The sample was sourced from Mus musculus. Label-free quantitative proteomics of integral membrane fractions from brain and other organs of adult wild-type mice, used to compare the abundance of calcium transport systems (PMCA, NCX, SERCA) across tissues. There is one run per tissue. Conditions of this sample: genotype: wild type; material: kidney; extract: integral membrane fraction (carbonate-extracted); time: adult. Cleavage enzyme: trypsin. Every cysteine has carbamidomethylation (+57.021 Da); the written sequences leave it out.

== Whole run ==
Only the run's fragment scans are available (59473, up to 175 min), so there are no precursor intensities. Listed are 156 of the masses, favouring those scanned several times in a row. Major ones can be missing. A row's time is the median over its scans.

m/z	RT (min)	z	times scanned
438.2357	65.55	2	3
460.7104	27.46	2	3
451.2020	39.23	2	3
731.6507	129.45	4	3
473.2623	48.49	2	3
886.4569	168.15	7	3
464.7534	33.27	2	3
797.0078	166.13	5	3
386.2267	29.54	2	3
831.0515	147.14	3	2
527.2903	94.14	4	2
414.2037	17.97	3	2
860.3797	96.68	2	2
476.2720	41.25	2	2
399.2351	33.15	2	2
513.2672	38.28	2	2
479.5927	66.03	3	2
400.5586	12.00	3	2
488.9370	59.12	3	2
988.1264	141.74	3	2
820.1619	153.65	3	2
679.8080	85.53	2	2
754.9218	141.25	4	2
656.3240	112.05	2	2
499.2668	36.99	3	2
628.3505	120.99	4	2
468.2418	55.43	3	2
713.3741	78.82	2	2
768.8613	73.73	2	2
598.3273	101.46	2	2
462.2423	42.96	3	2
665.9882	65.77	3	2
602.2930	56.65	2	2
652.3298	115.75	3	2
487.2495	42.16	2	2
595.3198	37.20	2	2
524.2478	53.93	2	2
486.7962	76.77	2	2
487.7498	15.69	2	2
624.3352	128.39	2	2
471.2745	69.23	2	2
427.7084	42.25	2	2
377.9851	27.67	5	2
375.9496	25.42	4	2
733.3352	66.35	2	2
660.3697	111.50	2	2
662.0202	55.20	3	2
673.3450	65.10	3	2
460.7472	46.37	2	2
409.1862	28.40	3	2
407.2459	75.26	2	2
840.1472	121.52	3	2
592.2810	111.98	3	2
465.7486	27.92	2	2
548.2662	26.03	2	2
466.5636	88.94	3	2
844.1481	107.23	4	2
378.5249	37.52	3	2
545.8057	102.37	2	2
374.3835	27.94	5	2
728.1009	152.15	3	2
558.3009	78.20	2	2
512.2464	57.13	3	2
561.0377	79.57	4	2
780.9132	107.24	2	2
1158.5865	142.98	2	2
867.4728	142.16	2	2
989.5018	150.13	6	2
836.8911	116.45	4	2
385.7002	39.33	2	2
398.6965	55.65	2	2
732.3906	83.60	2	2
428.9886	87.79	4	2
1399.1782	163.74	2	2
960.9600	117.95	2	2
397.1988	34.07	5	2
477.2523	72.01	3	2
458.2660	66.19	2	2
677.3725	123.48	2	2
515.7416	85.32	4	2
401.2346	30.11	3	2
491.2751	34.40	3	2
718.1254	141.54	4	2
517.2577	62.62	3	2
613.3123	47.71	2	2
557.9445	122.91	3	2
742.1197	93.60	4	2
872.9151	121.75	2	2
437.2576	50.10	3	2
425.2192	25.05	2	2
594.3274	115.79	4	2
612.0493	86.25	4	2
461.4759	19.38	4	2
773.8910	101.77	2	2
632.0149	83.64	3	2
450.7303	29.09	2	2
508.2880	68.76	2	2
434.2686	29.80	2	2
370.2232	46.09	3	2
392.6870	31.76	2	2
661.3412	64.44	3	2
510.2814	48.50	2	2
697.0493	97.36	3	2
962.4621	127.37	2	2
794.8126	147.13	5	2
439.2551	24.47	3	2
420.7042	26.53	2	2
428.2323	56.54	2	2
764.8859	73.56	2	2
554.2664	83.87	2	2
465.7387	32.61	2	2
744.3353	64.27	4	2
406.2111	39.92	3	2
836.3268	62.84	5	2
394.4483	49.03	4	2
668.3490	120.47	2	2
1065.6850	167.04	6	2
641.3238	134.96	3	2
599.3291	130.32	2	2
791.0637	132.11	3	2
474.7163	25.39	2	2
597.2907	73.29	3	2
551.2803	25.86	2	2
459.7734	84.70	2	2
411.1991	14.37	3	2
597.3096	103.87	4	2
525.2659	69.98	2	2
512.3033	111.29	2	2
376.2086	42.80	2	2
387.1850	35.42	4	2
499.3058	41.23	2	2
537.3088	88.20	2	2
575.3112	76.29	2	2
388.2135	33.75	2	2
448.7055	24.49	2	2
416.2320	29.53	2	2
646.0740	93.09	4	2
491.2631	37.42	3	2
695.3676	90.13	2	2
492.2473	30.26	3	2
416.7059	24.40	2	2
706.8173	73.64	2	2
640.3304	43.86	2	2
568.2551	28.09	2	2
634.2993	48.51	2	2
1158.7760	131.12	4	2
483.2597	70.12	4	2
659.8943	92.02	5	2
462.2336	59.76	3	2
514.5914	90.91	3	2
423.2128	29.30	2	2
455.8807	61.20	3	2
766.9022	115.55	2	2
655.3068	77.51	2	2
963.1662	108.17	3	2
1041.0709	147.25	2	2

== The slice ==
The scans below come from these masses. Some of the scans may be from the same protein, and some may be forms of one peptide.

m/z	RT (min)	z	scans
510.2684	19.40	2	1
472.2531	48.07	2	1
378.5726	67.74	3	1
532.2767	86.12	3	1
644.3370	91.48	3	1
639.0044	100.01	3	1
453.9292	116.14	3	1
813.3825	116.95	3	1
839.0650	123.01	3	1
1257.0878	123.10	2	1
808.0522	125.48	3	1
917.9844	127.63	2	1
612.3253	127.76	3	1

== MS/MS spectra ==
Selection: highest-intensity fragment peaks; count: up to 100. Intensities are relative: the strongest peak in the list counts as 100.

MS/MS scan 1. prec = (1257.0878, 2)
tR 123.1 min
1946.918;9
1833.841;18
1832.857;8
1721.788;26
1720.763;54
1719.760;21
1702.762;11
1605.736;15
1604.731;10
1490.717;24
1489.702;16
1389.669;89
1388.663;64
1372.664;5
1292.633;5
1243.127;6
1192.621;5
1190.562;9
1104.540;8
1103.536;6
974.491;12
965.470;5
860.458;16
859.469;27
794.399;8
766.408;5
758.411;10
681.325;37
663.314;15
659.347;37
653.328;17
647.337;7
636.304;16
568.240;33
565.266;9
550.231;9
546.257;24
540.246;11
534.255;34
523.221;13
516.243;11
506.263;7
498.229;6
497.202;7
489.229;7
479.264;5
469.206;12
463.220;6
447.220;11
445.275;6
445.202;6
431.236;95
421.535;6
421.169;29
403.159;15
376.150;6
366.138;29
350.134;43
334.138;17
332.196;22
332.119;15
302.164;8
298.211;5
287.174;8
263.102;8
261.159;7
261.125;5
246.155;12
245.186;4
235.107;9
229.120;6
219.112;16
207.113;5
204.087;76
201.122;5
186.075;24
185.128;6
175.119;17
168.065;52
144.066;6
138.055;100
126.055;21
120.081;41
Fragment annotation: 175.119 [y(1) +R], 246.155 [y(2) +A], 431.236 [y(4) +GQ], 546.257 [y(5) +D], 659.347 [y(6) +L], 758.411 [y(7) +V], 859.469 [y(8) +T], 974.491 [y(9) +D], 1103.536 [y(10) +E], 1190.562 [y(11) +S], 1388.663 [y(13) +PT], 1489.702 [y(14) +T], 1604.731 [y(15) +D], 1719.760 [y(16) +D], 1832.857 [y(17) +I], 235.107 [b(2) +FS], 350.134 [b(3) +D], 497.202 [b(4) +F], 568.240 [b(5) +A], 681.325 [b(6) +L], 794.399 [b(7) +I], 1702.762 [y(16)-NH3], 332.119 [b(3)-H2O], 550.231 [b(5)-H2O], 663.314 [b(6)-H2O], 207.113 [a(2)], 469.206 [a(4)], 540.246 [a(5)], 653.328 [a(6)], 766.408 [a(7)], 298.211 [ALI internal], 332.196 [FAL internal], 334.138 [DFA internal], 421.169 [SDFA internal], 447.220 [DFAL internal], 120.081 [immonium F], 1104.540 [y(10) iso1], 1389.669 [y(13) iso1], 1490.717 [y(14) iso1], 1605.736 [y(15) iso1]
Best match: FSDFALIDDTPTSEDTVLDGQAR 99%
From: Barttin (Bsnd, Q8VIM4)

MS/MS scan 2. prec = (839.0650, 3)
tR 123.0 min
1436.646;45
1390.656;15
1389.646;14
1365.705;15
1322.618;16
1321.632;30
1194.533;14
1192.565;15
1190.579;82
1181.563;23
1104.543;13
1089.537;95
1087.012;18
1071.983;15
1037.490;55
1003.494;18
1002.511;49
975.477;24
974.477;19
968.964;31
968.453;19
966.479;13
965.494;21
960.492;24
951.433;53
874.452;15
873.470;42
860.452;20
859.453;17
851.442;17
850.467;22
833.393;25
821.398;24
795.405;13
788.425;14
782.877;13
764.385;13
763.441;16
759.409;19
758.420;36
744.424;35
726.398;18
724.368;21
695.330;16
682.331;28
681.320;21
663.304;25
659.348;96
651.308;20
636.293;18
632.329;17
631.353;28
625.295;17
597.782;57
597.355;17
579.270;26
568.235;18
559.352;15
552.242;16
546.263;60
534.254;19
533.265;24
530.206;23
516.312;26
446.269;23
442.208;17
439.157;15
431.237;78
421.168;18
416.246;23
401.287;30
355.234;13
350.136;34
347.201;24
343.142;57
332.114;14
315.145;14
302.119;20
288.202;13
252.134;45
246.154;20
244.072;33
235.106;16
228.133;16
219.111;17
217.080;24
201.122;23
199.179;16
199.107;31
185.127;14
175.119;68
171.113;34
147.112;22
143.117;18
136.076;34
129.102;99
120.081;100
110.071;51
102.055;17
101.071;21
Fragment annotation: 175.119 [y(1) +R], 246.154 [y(2) +A], 431.237 [y(4) +GQ], 546.263 [y(5) +D], 659.348 [y(6) +L], 758.420 [y(7) +V], 859.453 [y(8) +T], 974.477 [y(9) +D], 1190.579 [y(11) +SE], 235.106 [b(2) +FS], 350.136 [b(3) +D], 568.235 [b(5) +FA], 681.320 [b(6) +L], 663.304 [b(6)-H2O], 421.168 [SDFA internal], 530.206 [PTSED internal], 101.071 [immonium Q], 102.055 [immonium E], 120.081 [immonium F], 860.452 [y(8) iso1], 975.477 [y(9) iso1]
Best match: FSDFALIDDTPTSEDTVLDGQAR via the M+2 peak 99%
From: Barttin (Bsnd, Q8VIM4)

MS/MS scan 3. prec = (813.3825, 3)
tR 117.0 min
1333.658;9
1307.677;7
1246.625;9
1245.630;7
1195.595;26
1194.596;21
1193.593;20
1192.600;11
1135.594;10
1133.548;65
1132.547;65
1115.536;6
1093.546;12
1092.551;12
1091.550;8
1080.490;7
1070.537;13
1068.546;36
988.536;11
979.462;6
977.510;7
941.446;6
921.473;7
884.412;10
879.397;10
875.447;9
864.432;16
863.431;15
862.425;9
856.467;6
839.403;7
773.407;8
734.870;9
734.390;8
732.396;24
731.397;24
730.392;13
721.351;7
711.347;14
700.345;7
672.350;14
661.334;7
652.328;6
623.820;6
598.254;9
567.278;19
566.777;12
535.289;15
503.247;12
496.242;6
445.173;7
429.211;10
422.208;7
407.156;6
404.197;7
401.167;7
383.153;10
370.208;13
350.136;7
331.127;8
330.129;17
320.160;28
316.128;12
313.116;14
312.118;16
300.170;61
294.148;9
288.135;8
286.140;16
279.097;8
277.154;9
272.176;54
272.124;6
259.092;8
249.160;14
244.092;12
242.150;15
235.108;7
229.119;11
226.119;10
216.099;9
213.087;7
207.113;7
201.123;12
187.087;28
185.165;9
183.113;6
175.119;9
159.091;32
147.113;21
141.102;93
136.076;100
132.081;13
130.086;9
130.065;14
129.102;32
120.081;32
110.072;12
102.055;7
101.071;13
Fragment annotation: 147.113 [y(1) +K], 294.148 [y(2) +M[Oxidation]], 422.208 [y(3) +Q], 535.289 [y(4) +I], 672.350 [y(5) +H], 1132.547 [y(9)], 566.777 [y(9)²⁺], 1245.630 [y(10) +L], 300.170 [b(2) +LW], 429.211 [b(3) +E], 129.102 [y(1)-H2O], 130.086 [y(1)-NH3], 404.197 [y(3)-H2O], 856.467 [y(7)-CH4SO], 1068.546 [y(9)-CH4SO], 272.176 [a(2)], 272.124 [EAA internal], 312.118 [EEA-H2O internal], 313.116 [DQS-H2O internal], 330.129 [EEA internal], 331.127 [DQS internal], 350.136 [AYD internal], 401.167 [EEAA internal], 407.156 [YDQ internal], 445.173 [WEE internal], 711.347 [PDFTHI internal], 101.071 [immonium Q], 102.055 [immonium E], 110.072 [immonium H], 120.081 [immonium F], 136.076 [immonium Y], 159.091 [immonium W], 1133.548 [y(9) iso1], 1246.625 [y(10) iso1]
Best match: LWEEAAYDQSLPDFTHIQM[Oxidation]K 99%
From: Barttin (Bsnd, Q8VIM4)

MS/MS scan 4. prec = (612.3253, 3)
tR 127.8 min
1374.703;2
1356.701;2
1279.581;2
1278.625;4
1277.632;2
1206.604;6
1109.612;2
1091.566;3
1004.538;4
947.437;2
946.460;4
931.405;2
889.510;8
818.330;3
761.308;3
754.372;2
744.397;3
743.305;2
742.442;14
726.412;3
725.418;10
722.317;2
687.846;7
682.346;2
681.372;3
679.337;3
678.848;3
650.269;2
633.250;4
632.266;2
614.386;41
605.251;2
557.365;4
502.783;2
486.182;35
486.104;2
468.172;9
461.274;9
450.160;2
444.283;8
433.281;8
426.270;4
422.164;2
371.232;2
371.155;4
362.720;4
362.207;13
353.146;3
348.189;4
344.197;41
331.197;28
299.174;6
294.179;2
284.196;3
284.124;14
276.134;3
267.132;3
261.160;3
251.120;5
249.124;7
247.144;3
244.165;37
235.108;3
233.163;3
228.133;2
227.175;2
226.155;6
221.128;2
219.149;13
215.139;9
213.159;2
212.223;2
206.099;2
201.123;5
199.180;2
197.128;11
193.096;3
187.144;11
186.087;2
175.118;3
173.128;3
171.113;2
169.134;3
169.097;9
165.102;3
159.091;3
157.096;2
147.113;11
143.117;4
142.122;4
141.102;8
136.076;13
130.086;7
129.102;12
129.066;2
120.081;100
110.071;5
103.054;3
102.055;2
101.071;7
Fragment annotation: 147.113 [y(1) +K], 244.165 [y(2) +P], 331.197 [y(3) +S], 444.283 [y(4) +L], 557.365 [y(5) +I], 614.386 [y(6) +G], 742.442 [y(7) +Q], 889.510 [y(8) +F], 1004.538 [y(9) +D], 502.783 [y(9)²⁺], 1091.566 [y(10) +S], 1206.604 [y(11) +D], 1277.632 [y(12) +A], 1374.703 [y(13) +P], 687.846 [y(13)²⁺], 215.139 [b(2) +IT], 362.207 [b(3) +F], 461.274 [b(4) +V], 744.397 [b(7) +PAD], 946.460 [b(9) +SD], 129.102 [y(1)-H2O], 130.086 [y(1)-NH3], 226.155 [y(2)-H2O], 157.096 [y(3)-H2O²⁺], 426.270 [y(4)-H2O], 725.418 [y(7)-NH3], 362.720 [y(7)-H2O²⁺], 678.848 [y(13)-H2O²⁺], 679.337 [y(13)-NH3²⁺], 197.128 [b(2)-H2O], 344.197 [b(3)-H2O], 187.144 [a(2)], 433.281 [a(4)], 141.102 [PA-CO internal], 143.117 [GI-CO internal], 169.097 [PA internal], 171.113 [GI internal], 173.128 [LS-CO internal], 186.087 [QG internal], 199.180 [IL-CO internal], 201.123 [LS internal], 219.149 [FV-CO internal], 221.128 [TF-CO internal], 227.175 [IL internal], 247.144 [FV internal], 249.124 [TF internal], 276.134 [FQ internal], 284.124 [PAD internal], 284.196 [GIL internal], 348.189 [TFV internal], 371.155 [PADS internal], 486.182 [PADSD internal], 633.250 [PADSDF internal], 101.071 [immonium Q], 120.081 [immonium F]
Best match: ITFVPADSDFQGILSPK 99%
From: Barttin (Bsnd, Q8VIM4)

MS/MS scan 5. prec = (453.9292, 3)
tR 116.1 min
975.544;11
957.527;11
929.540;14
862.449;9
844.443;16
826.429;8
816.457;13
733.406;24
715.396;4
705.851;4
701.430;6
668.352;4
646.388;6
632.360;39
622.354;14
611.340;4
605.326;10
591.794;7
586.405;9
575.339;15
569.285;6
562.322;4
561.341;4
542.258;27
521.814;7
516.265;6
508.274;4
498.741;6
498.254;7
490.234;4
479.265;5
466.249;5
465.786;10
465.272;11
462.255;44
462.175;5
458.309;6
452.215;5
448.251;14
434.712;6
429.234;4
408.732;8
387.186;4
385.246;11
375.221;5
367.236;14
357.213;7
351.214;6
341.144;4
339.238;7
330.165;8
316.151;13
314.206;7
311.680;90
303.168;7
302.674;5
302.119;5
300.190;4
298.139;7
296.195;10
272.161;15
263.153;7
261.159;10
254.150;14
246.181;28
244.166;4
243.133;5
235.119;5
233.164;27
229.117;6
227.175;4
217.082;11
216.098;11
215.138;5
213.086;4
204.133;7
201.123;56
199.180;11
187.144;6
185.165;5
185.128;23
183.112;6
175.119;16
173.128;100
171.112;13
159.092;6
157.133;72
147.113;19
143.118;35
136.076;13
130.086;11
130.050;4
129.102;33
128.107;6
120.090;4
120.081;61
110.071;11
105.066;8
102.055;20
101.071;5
Fragment annotation: 147.113 [y(1) +K], 246.181 [y(2) +V], 375.221 [y(3) +E], 462.255 [y(4) +S], 575.339 [y(5) +L], 632.360 [y(6) +G], 733.406 [y(7) +T], 862.449 [y(8) +E], 185.128 [b(2) +AL], 272.161 [b(3) +S], 385.246 [b(4) +L], 129.102 [y(1)-H2O], 130.086 [y(1)-NH3], 357.213 [y(3)-H2O], 715.396 [y(7)-H2O], 844.443 [y(8)-H2O], 957.527 [y(9)-H2O], 479.265 [y(9)-H2O²⁺], 254.150 [b(3)-H2O], 367.236 [b(4)-H2O], 157.133 [a(2)], 244.166 [a(3)], 448.251 [p-NH3³⁺], 296.195 [LSL-H2O internal], 298.139 [SEV-H2O internal], 314.206 [LSL internal], 316.151 [SEV internal], 330.165 [LSE internal], 387.186 [GLSE internal], 429.234 [LSEV internal], 102.055 [immonium E]
Best match: ALSLLETGLSEVK 99%
From: Barttin (Bsnd, Q8VIM4)

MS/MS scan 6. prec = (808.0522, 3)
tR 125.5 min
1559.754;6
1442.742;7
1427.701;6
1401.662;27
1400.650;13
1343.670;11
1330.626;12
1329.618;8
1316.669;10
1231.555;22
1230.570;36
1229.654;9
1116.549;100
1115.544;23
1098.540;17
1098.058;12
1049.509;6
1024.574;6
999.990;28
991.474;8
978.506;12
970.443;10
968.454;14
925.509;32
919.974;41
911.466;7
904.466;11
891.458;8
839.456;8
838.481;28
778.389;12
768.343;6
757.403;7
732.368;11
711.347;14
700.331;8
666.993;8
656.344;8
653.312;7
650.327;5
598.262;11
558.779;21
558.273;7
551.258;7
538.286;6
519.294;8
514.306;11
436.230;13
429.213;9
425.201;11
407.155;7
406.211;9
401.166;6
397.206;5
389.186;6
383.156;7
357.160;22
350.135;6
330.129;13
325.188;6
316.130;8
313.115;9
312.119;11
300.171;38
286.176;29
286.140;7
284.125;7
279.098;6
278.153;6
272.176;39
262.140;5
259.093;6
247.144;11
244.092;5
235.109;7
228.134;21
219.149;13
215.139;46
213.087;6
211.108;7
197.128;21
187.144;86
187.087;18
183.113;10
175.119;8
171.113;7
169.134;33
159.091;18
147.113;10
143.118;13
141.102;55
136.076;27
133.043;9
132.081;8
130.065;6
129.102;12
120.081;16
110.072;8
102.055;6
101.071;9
Against scan 3, the neutral mass is about 15.99 Da lighter. Shared peaks include scan 3's b(2), b(3) and y(1). Moved by the same mass, divided by the ion's charge: that scan's y(2) to 278.153, y(3) to 406.211, y(4) to 519.294, y(9) to 1116.549, y(9)²⁺ to 558.779.
Fragment annotation: 147.113 [y(1) +K], 278.153 [y(2) +M], 406.211 [y(3) +Q], 519.294 [y(4) +I], 757.403 [y(6) +TH], 904.466 [y(7) +F], 1116.549 [y(9) +PD], 558.779 [y(9)²⁺], 1316.669 [y(11) +SL], 1559.754 [y(13) +DQ], 300.171 [b(2) +LW], 429.213 [b(3) +E], 700.331 [b(6) +EAA], 129.102 [y(1)-H2O], 389.186 [y(3)-NH3], 1098.540 [y(9)-H2O], 650.327 [y(11)-NH3²⁺], 1427.701 [y(12)-NH3], 272.176 [a(2)], 312.119 [EEA-H2O internal], 330.129 [EEA internal], 350.135 [AYD internal], 401.166 [EEAA internal], 407.155 [YDQ internal], 598.262 [PDFTH internal], 711.347 [PDFTHI internal], 101.071 [immonium Q], 102.055 [immonium E], 110.072 [immonium H], 120.081 [immonium F], 136.076 [immonium Y], 159.091 [immonium W]
Best match: LWEEAAYDQSLPDFTHIQMK 99%
From: Barttin (Bsnd, Q8VIM4)

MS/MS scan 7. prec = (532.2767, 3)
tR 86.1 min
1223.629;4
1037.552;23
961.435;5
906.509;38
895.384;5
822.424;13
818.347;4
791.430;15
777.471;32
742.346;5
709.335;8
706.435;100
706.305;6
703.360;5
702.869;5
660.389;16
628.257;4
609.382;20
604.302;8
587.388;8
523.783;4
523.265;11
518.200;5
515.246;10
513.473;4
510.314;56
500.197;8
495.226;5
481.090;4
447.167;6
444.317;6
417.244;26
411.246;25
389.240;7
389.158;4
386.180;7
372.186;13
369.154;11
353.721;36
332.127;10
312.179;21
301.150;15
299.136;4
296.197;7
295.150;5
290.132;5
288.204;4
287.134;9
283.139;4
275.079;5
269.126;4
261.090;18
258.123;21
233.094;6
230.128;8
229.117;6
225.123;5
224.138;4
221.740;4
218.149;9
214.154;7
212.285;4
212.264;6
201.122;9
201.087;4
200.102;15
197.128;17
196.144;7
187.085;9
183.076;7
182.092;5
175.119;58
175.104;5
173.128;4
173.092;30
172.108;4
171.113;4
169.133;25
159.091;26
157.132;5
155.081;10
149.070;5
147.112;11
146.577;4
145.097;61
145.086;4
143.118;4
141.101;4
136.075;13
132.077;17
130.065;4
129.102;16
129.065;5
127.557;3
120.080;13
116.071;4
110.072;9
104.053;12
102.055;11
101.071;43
Fragment annotation: 175.119 [y(1) +R], 312.179 [y(2) +H], 411.246 [y(3) +V], 510.314 [y(4) +V], 609.382 [y(5) +V], 706.435 [y(6) +P], 353.721 [y(6)²⁺], 777.471 [y(7) +A], 389.240 [y(7)²⁺], 906.509 [y(8) +E], 1037.552 [y(9) +M], 1223.629 [y(10) +W], 173.092 [b(2) +TA], 301.150 [b(3) +Q], 372.186 [b(4) +A], 818.347 [b(7) +WME], 295.150 [y(2)-NH3], 702.869 [y(12)-H2O²⁺], 703.360 [y(12)-NH3²⁺], 155.081 [b(2)-H2O], 283.139 [b(3)-H2O], 145.097 [a(2)], 169.133 [PV-CO internal], 172.108 [AQ-CO internal], 183.076 [EA-H2O internal], 197.128 [PV internal], 200.102 [AQ internal], 201.087 [EA internal], 230.128 [AW-CO internal], 233.094 [ME-CO internal], 258.123 [AW internal], 261.090 [ME internal], 296.197 [PVV internal], 332.127 [MEA internal], 386.180 [QAW internal], 447.167 [WME internal], 101.071 [immonium Q], 102.055 [immonium E], 104.053 [immonium M], 110.072 [immonium H], 159.091 [immonium W]
Best match: TAQAWMEAPVVVHR 99%
From: Barttin (Bsnd, Q8VIM4)

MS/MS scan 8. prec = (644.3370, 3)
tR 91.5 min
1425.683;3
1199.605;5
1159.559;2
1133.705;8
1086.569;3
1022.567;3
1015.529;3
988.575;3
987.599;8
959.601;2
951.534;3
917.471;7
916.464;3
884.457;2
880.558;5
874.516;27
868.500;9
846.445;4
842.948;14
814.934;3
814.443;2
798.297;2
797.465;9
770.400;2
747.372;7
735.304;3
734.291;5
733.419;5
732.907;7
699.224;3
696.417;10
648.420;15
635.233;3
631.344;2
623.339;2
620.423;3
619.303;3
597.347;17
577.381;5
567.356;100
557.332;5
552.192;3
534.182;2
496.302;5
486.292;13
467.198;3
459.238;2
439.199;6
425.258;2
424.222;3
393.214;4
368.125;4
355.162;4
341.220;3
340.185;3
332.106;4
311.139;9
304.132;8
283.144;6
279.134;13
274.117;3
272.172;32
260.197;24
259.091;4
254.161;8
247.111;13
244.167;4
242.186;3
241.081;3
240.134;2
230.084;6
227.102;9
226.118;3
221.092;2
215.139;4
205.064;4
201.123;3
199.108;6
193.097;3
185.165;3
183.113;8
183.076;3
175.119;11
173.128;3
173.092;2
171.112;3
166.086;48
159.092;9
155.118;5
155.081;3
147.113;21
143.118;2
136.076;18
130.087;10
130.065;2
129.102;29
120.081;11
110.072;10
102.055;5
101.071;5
Fragment annotation: 147.113 [y(1) +K], 260.197 [y(2) +L], 486.292 [y(4) +PE], 557.332 [y(5) +A], 880.558 [y(8) +PLL], 1133.705 [y(10) +PR], 567.356 [y(10)²⁺], 732.907 [y(13)²⁺ +SED], 814.443 [y(14)²⁺ +Y], 842.948 [y(15)²⁺ +G], 916.464 [y(16)²⁺ +M[Oxidation]], 247.111 [b(2) +VM[Oxidation]], 304.132 [b(3) +G], 467.198 [b(4) +Y], 798.297 [b(7) +SED], 129.102 [y(1)-H2O], 130.087 [y(1)-NH3], 242.186 [y(2)-H2O], 183.113 [b(2)-CH4SO], 240.134 [b(3)-CH4SO], 439.199 [a(4)], 332.106 [SED internal], 340.185 [PEL internal], 368.125 [M[Oxidation]GY internal], 577.381 [PRPLL internal], 648.420 [PRPLLA internal], 102.055 [immonium E], 136.076 [immonium Y]
Best match: VM[Oxidation]GYSEDPRPLLAPELK 99%
From: Barttin (Bsnd, Q8VIM4)

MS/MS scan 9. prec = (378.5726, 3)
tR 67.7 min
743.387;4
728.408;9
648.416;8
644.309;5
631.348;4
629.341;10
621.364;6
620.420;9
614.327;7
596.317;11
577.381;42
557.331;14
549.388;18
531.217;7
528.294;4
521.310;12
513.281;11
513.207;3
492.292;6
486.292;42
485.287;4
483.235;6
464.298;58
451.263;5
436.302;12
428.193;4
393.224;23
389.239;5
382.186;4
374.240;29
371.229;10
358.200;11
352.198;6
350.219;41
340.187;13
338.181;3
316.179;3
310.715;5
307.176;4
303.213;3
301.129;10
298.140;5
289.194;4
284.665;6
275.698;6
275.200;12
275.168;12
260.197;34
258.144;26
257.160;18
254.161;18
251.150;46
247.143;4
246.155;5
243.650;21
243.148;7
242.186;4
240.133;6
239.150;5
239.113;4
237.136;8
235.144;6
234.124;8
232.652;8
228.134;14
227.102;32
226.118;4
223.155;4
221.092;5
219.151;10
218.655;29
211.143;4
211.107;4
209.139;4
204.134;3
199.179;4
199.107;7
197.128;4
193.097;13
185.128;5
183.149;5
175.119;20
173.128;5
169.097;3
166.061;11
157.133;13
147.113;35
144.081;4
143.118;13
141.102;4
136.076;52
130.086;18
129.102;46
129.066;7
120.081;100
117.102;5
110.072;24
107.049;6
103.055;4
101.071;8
Relative to scan 8, the neutral mass is about 797.29 Da lighter. Shared peaks include that scan's y(1), y(2), y(4) and y(5).
Fragment annotation: 147.113 [y(1) +K], 260.197 [y(2) +L], 389.239 [y(3) +E], 486.292 [y(4) +P], 243.650 [y(4)²⁺], 557.331 [y(5) +A], 254.161 [b(2) +PR], 464.298 [b(4) +PL], 232.652 [b(4)²⁺], 577.381 [b(5) +L], 289.194 [b(5)²⁺], 648.416 [b(6) +A], 129.102 [y(1)-H2O], 130.086 [y(1)-NH3], 242.186 [y(2)-H2O], 371.229 [y(3)-H2O], 237.136 [b(2)-NH3], 436.302 [a(4)], 549.388 [a(5)], 620.420 [a(6)], 298.140 [APE internal], 340.187 [PEL internal], 621.364 [PLLAPE internal]
Best match: PRPLLAPELK 99%
From: Barttin (Bsnd, Q8VIM4)

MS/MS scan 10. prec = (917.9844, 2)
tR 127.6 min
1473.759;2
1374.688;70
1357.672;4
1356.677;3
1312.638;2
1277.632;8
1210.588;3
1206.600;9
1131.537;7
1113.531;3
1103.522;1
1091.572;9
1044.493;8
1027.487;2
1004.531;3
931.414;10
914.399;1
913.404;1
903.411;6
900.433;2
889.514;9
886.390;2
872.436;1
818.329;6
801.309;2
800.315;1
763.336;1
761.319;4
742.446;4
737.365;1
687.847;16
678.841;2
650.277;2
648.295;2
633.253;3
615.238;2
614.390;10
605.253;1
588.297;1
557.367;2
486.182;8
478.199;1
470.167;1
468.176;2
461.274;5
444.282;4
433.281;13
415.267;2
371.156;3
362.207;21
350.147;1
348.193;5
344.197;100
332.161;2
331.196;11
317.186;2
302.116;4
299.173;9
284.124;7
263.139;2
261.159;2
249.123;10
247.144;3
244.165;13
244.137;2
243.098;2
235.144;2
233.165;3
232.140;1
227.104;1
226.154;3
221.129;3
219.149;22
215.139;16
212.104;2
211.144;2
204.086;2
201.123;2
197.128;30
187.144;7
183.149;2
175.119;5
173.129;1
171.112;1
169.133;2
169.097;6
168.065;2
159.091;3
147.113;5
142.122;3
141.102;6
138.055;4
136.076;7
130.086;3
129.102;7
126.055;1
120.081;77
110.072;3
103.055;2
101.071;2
Same neutral mass as scan 4, in a different charge state and at about the same time. Recurring here: scan 4's y(7), y(8), y(9), y(10), y(11), y(12), y(13) and y(13)²⁺.
Fragment annotation: 147.113 [y(1) +K], 244.165 [y(2) +P], 331.196 [y(3) +S], 444.282 [y(4) +L], 557.367 [y(5) +I], 614.390 [y(6) +G], 742.446 [y(7) +Q], 889.514 [y(8) +F], 1004.531 [y(9) +D], 1091.572 [y(10) +S], 1206.600 [y(11) +D], 1277.632 [y(12) +A], 1374.688 [y(13) +P], 687.847 [y(13)²⁺], 1473.759 [y(14) +V], 215.139 [b(2) +IT], 362.207 [b(3) +F], 461.274 [b(4) +V], 129.102 [y(1)-H2O], 130.086 [y(1)-NH3], 226.154 [y(2)-H2O], 1356.677 [y(13)-H2O], 1357.672 [y(13)-NH3], 678.841 [y(13)-H2O²⁺], 197.128 [b(2)-H2O], 344.197 [b(3)-H2O], 187.144 [a(2)], 433.281 [a(4)], 141.102 [PA-CO internal], 169.097 [PA internal], 171.112 [GI internal], 173.129 [LS-CO internal], 201.123 [LS internal], 219.149 [FV-CO internal], 221.129 [TF-CO internal], 247.144 [FV internal], 249.123 [TF internal], 284.124 [PAD internal], 299.173 [QGI internal], 348.193 [TFV internal], 371.156 [PADS internal], 486.182 [PADSD internal], 633.253 [PADSDF internal], 101.071 [immonium Q], 120.081 [immonium F]
Best match: ITFVPADSDFQGILSPK 99%
From: Barttin (Bsnd, Q8VIM4)

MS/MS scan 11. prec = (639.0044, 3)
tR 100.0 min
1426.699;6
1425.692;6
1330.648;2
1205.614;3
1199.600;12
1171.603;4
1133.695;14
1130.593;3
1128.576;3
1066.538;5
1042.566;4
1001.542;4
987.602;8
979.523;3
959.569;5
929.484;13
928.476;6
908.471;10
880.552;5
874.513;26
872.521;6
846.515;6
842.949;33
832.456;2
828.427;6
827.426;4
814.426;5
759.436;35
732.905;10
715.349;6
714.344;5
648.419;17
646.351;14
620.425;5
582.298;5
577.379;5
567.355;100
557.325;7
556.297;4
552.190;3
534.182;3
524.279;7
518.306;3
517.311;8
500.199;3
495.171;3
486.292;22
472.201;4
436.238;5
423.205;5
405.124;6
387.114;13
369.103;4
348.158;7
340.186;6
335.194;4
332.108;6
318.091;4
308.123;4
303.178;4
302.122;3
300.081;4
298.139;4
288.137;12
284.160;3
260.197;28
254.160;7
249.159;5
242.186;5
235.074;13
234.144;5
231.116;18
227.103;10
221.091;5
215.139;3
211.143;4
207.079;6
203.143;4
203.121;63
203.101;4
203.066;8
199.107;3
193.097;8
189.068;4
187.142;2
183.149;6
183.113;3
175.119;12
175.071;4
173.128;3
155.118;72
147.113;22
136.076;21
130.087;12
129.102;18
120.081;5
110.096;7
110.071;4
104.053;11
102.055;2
Compared with scan 8, the neutral mass is about 16.00 Da lighter. Shared peaks include scan 8's y(2), y(4), y(5), y(8), y(10), y(10)²⁺, y(13)²⁺ and y(15)²⁺. Moved by the same mass, divided by the ion's charge: scan 8's b(2) to 231.116, b(3) to 288.137, y(16)²⁺ to 908.471.
Fragment annotation: 147.113 [y(1) +K], 260.197 [y(2) +L], 486.292 [y(4) +PE], 557.325 [y(5) +A], 880.552 [y(8) +PLL], 1133.695 [y(10) +PR], 567.355 [y(10)²⁺], 732.905 [y(13)²⁺ +SED], 842.949 [y(15)²⁺ +GY], 908.471 [y(16)²⁺ +M], 231.116 [b(2) +VM], 288.137 [b(3) +G], 129.102 [y(1)-H2O], 130.087 [y(1)-NH3], 242.186 [y(2)-H2O], 203.121 [a(2)], 183.149 [PL-CO internal], 189.068 [MG internal], 193.097 [GY-CO internal], 199.107 [PE-CO internal], 211.143 [PL internal], 221.091 [GY internal], 227.103 [PE internal], 254.160 [PR internal], 298.139 [APE internal], 308.123 [GYS internal], 332.108 [SED internal], 340.186 [PEL internal], 495.171 [YSED internal], 577.379 [PRPLL internal], 648.419 [PRPLLA internal], 102.055 [immonium E], 104.053 [immonium M], 136.076 [immonium Y]
Best match: VMGYSEDPRPLLAPELK 99%
From: Barttin (Bsnd, Q8VIM4)
Probable co-eluting peptide: M[Oxidation]SLTLMFTTSK (2+, m/z 638.32): 234.144 [y(2)], 235.074 [b(2)], 335.194 [y(3)], 348.158 [b(3)], 436.238 [y(4)], 714.344 [y(6)], 827.426 [y(7)], 928.476 [y(8)]

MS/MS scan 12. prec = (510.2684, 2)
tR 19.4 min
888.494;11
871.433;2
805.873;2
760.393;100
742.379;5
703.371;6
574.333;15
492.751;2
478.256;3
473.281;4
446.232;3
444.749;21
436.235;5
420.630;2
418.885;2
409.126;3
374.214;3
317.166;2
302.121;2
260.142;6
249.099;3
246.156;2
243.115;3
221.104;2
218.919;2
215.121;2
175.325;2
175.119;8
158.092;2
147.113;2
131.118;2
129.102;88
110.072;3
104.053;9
Fragment annotation: 175.119 [y(1) +R], 246.156 [y(2) +A], 374.214 [y(3) +Q], 473.281 [y(4) +V], 574.333 [y(5) +T], 703.371 [y(6) +E], 760.393 [y(7) +G], 888.494 [y(8) +K], 444.749 [y(8)²⁺], 260.142 [b(2) +MK], 317.166 [b(3) +G], 158.092 [y(1)-NH3], 742.379 [y(7)-H2O], 436.235 [y(8)-NH3²⁺], 243.115 [b(2)-NH3], 104.053 [immonium M]
Best match: MKGETVQAR 99%
From: Barttin (Bsnd, Q8VIM4)

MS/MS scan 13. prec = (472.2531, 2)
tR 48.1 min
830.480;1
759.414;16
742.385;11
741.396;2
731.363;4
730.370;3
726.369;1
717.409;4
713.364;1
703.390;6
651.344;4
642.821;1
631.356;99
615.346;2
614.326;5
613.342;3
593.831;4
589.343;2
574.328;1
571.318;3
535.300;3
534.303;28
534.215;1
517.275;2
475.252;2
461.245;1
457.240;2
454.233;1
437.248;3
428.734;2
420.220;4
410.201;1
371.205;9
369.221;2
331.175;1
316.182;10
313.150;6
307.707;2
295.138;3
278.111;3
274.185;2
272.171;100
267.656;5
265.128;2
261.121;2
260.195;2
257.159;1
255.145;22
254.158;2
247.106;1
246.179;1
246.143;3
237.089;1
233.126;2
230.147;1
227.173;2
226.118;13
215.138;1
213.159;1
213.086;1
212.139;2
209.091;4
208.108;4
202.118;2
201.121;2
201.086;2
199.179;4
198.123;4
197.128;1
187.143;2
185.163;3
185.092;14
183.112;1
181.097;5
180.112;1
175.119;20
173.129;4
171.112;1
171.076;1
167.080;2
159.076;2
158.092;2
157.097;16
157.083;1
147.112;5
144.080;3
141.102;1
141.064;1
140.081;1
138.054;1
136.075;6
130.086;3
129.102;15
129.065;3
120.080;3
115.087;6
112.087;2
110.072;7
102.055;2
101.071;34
Fragment annotation: 175.119 [y(1) +R], 274.185 [y(2) +V], 437.248 [y(3) +Y], 534.303 [y(4) +P], 267.656 [y(4)²⁺], 631.356 [y(5) +P], 316.182 [y(5)²⁺], 759.414 [y(6) +Q], 428.734 [y(7)²⁺ +P], 185.092 [b(2) +SP], 313.150 [b(3) +Q], 410.201 [b(4) +P], 158.092 [y(1)-NH3], 257.159 [y(2)-NH3], 420.220 [y(3)-NH3], 517.275 [y(4)-NH3], 614.326 [y(5)-NH3], 742.385 [y(6)-NH3], 167.080 [b(2)-H2O], 295.138 [b(3)-H2O], 157.097 [a(2)], 198.123 [PQ-CO internal], 226.118 [PQ internal], 233.126 [PY-CO internal], 261.121 [PY internal], 101.071 [immonium Q], 112.087 [immonium R-NH3], 136.075 [immonium Y]
Best match: SPQPPYVR 99%
From: Barttin (Bsnd, Q8VIM4)

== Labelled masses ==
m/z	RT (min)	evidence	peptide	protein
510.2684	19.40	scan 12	MKGETVQAR	Bsnd
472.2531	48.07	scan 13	SPQPPYVR	Bsnd
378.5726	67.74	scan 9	PRPLLAPELK	Bsnd
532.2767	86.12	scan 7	TAQAWMEAPVVVHR	Bsnd
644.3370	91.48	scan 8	VM[Oxidation]GYSEDPRPLLAPELK	Bsnd
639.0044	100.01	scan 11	VMGYSEDPRPLLAPELK	Bsnd
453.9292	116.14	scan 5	ALSLLETGLSEVK	Bsnd
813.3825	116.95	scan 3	LWEEAAYDQSLPDFTHIQM[Oxidation]K	Bsnd
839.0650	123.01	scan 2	FSDFALIDDTPTSEDTVLDGQAR via the M+2 peak	Bsnd
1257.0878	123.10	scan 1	FSDFALIDDTPTSEDTVLDGQAR	Bsnd
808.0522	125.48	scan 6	LWEEAAYDQSLPDFTHIQMK	Bsnd
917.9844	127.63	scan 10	ITFVPADSDFQGILSPK	Bsnd
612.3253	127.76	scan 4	ITFVPADSDFQGILSPK	Bsnd

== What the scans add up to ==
- Scans 1, 2, 3, 4, 5, 6, 7, 8, 9, 10, 11, 12 and 13: 9 peptides of Barttin (Bsnd, Q8VIM4). These scans cover residues 60-134, 147-160, 227-249 and 263-271 of its 307 residues.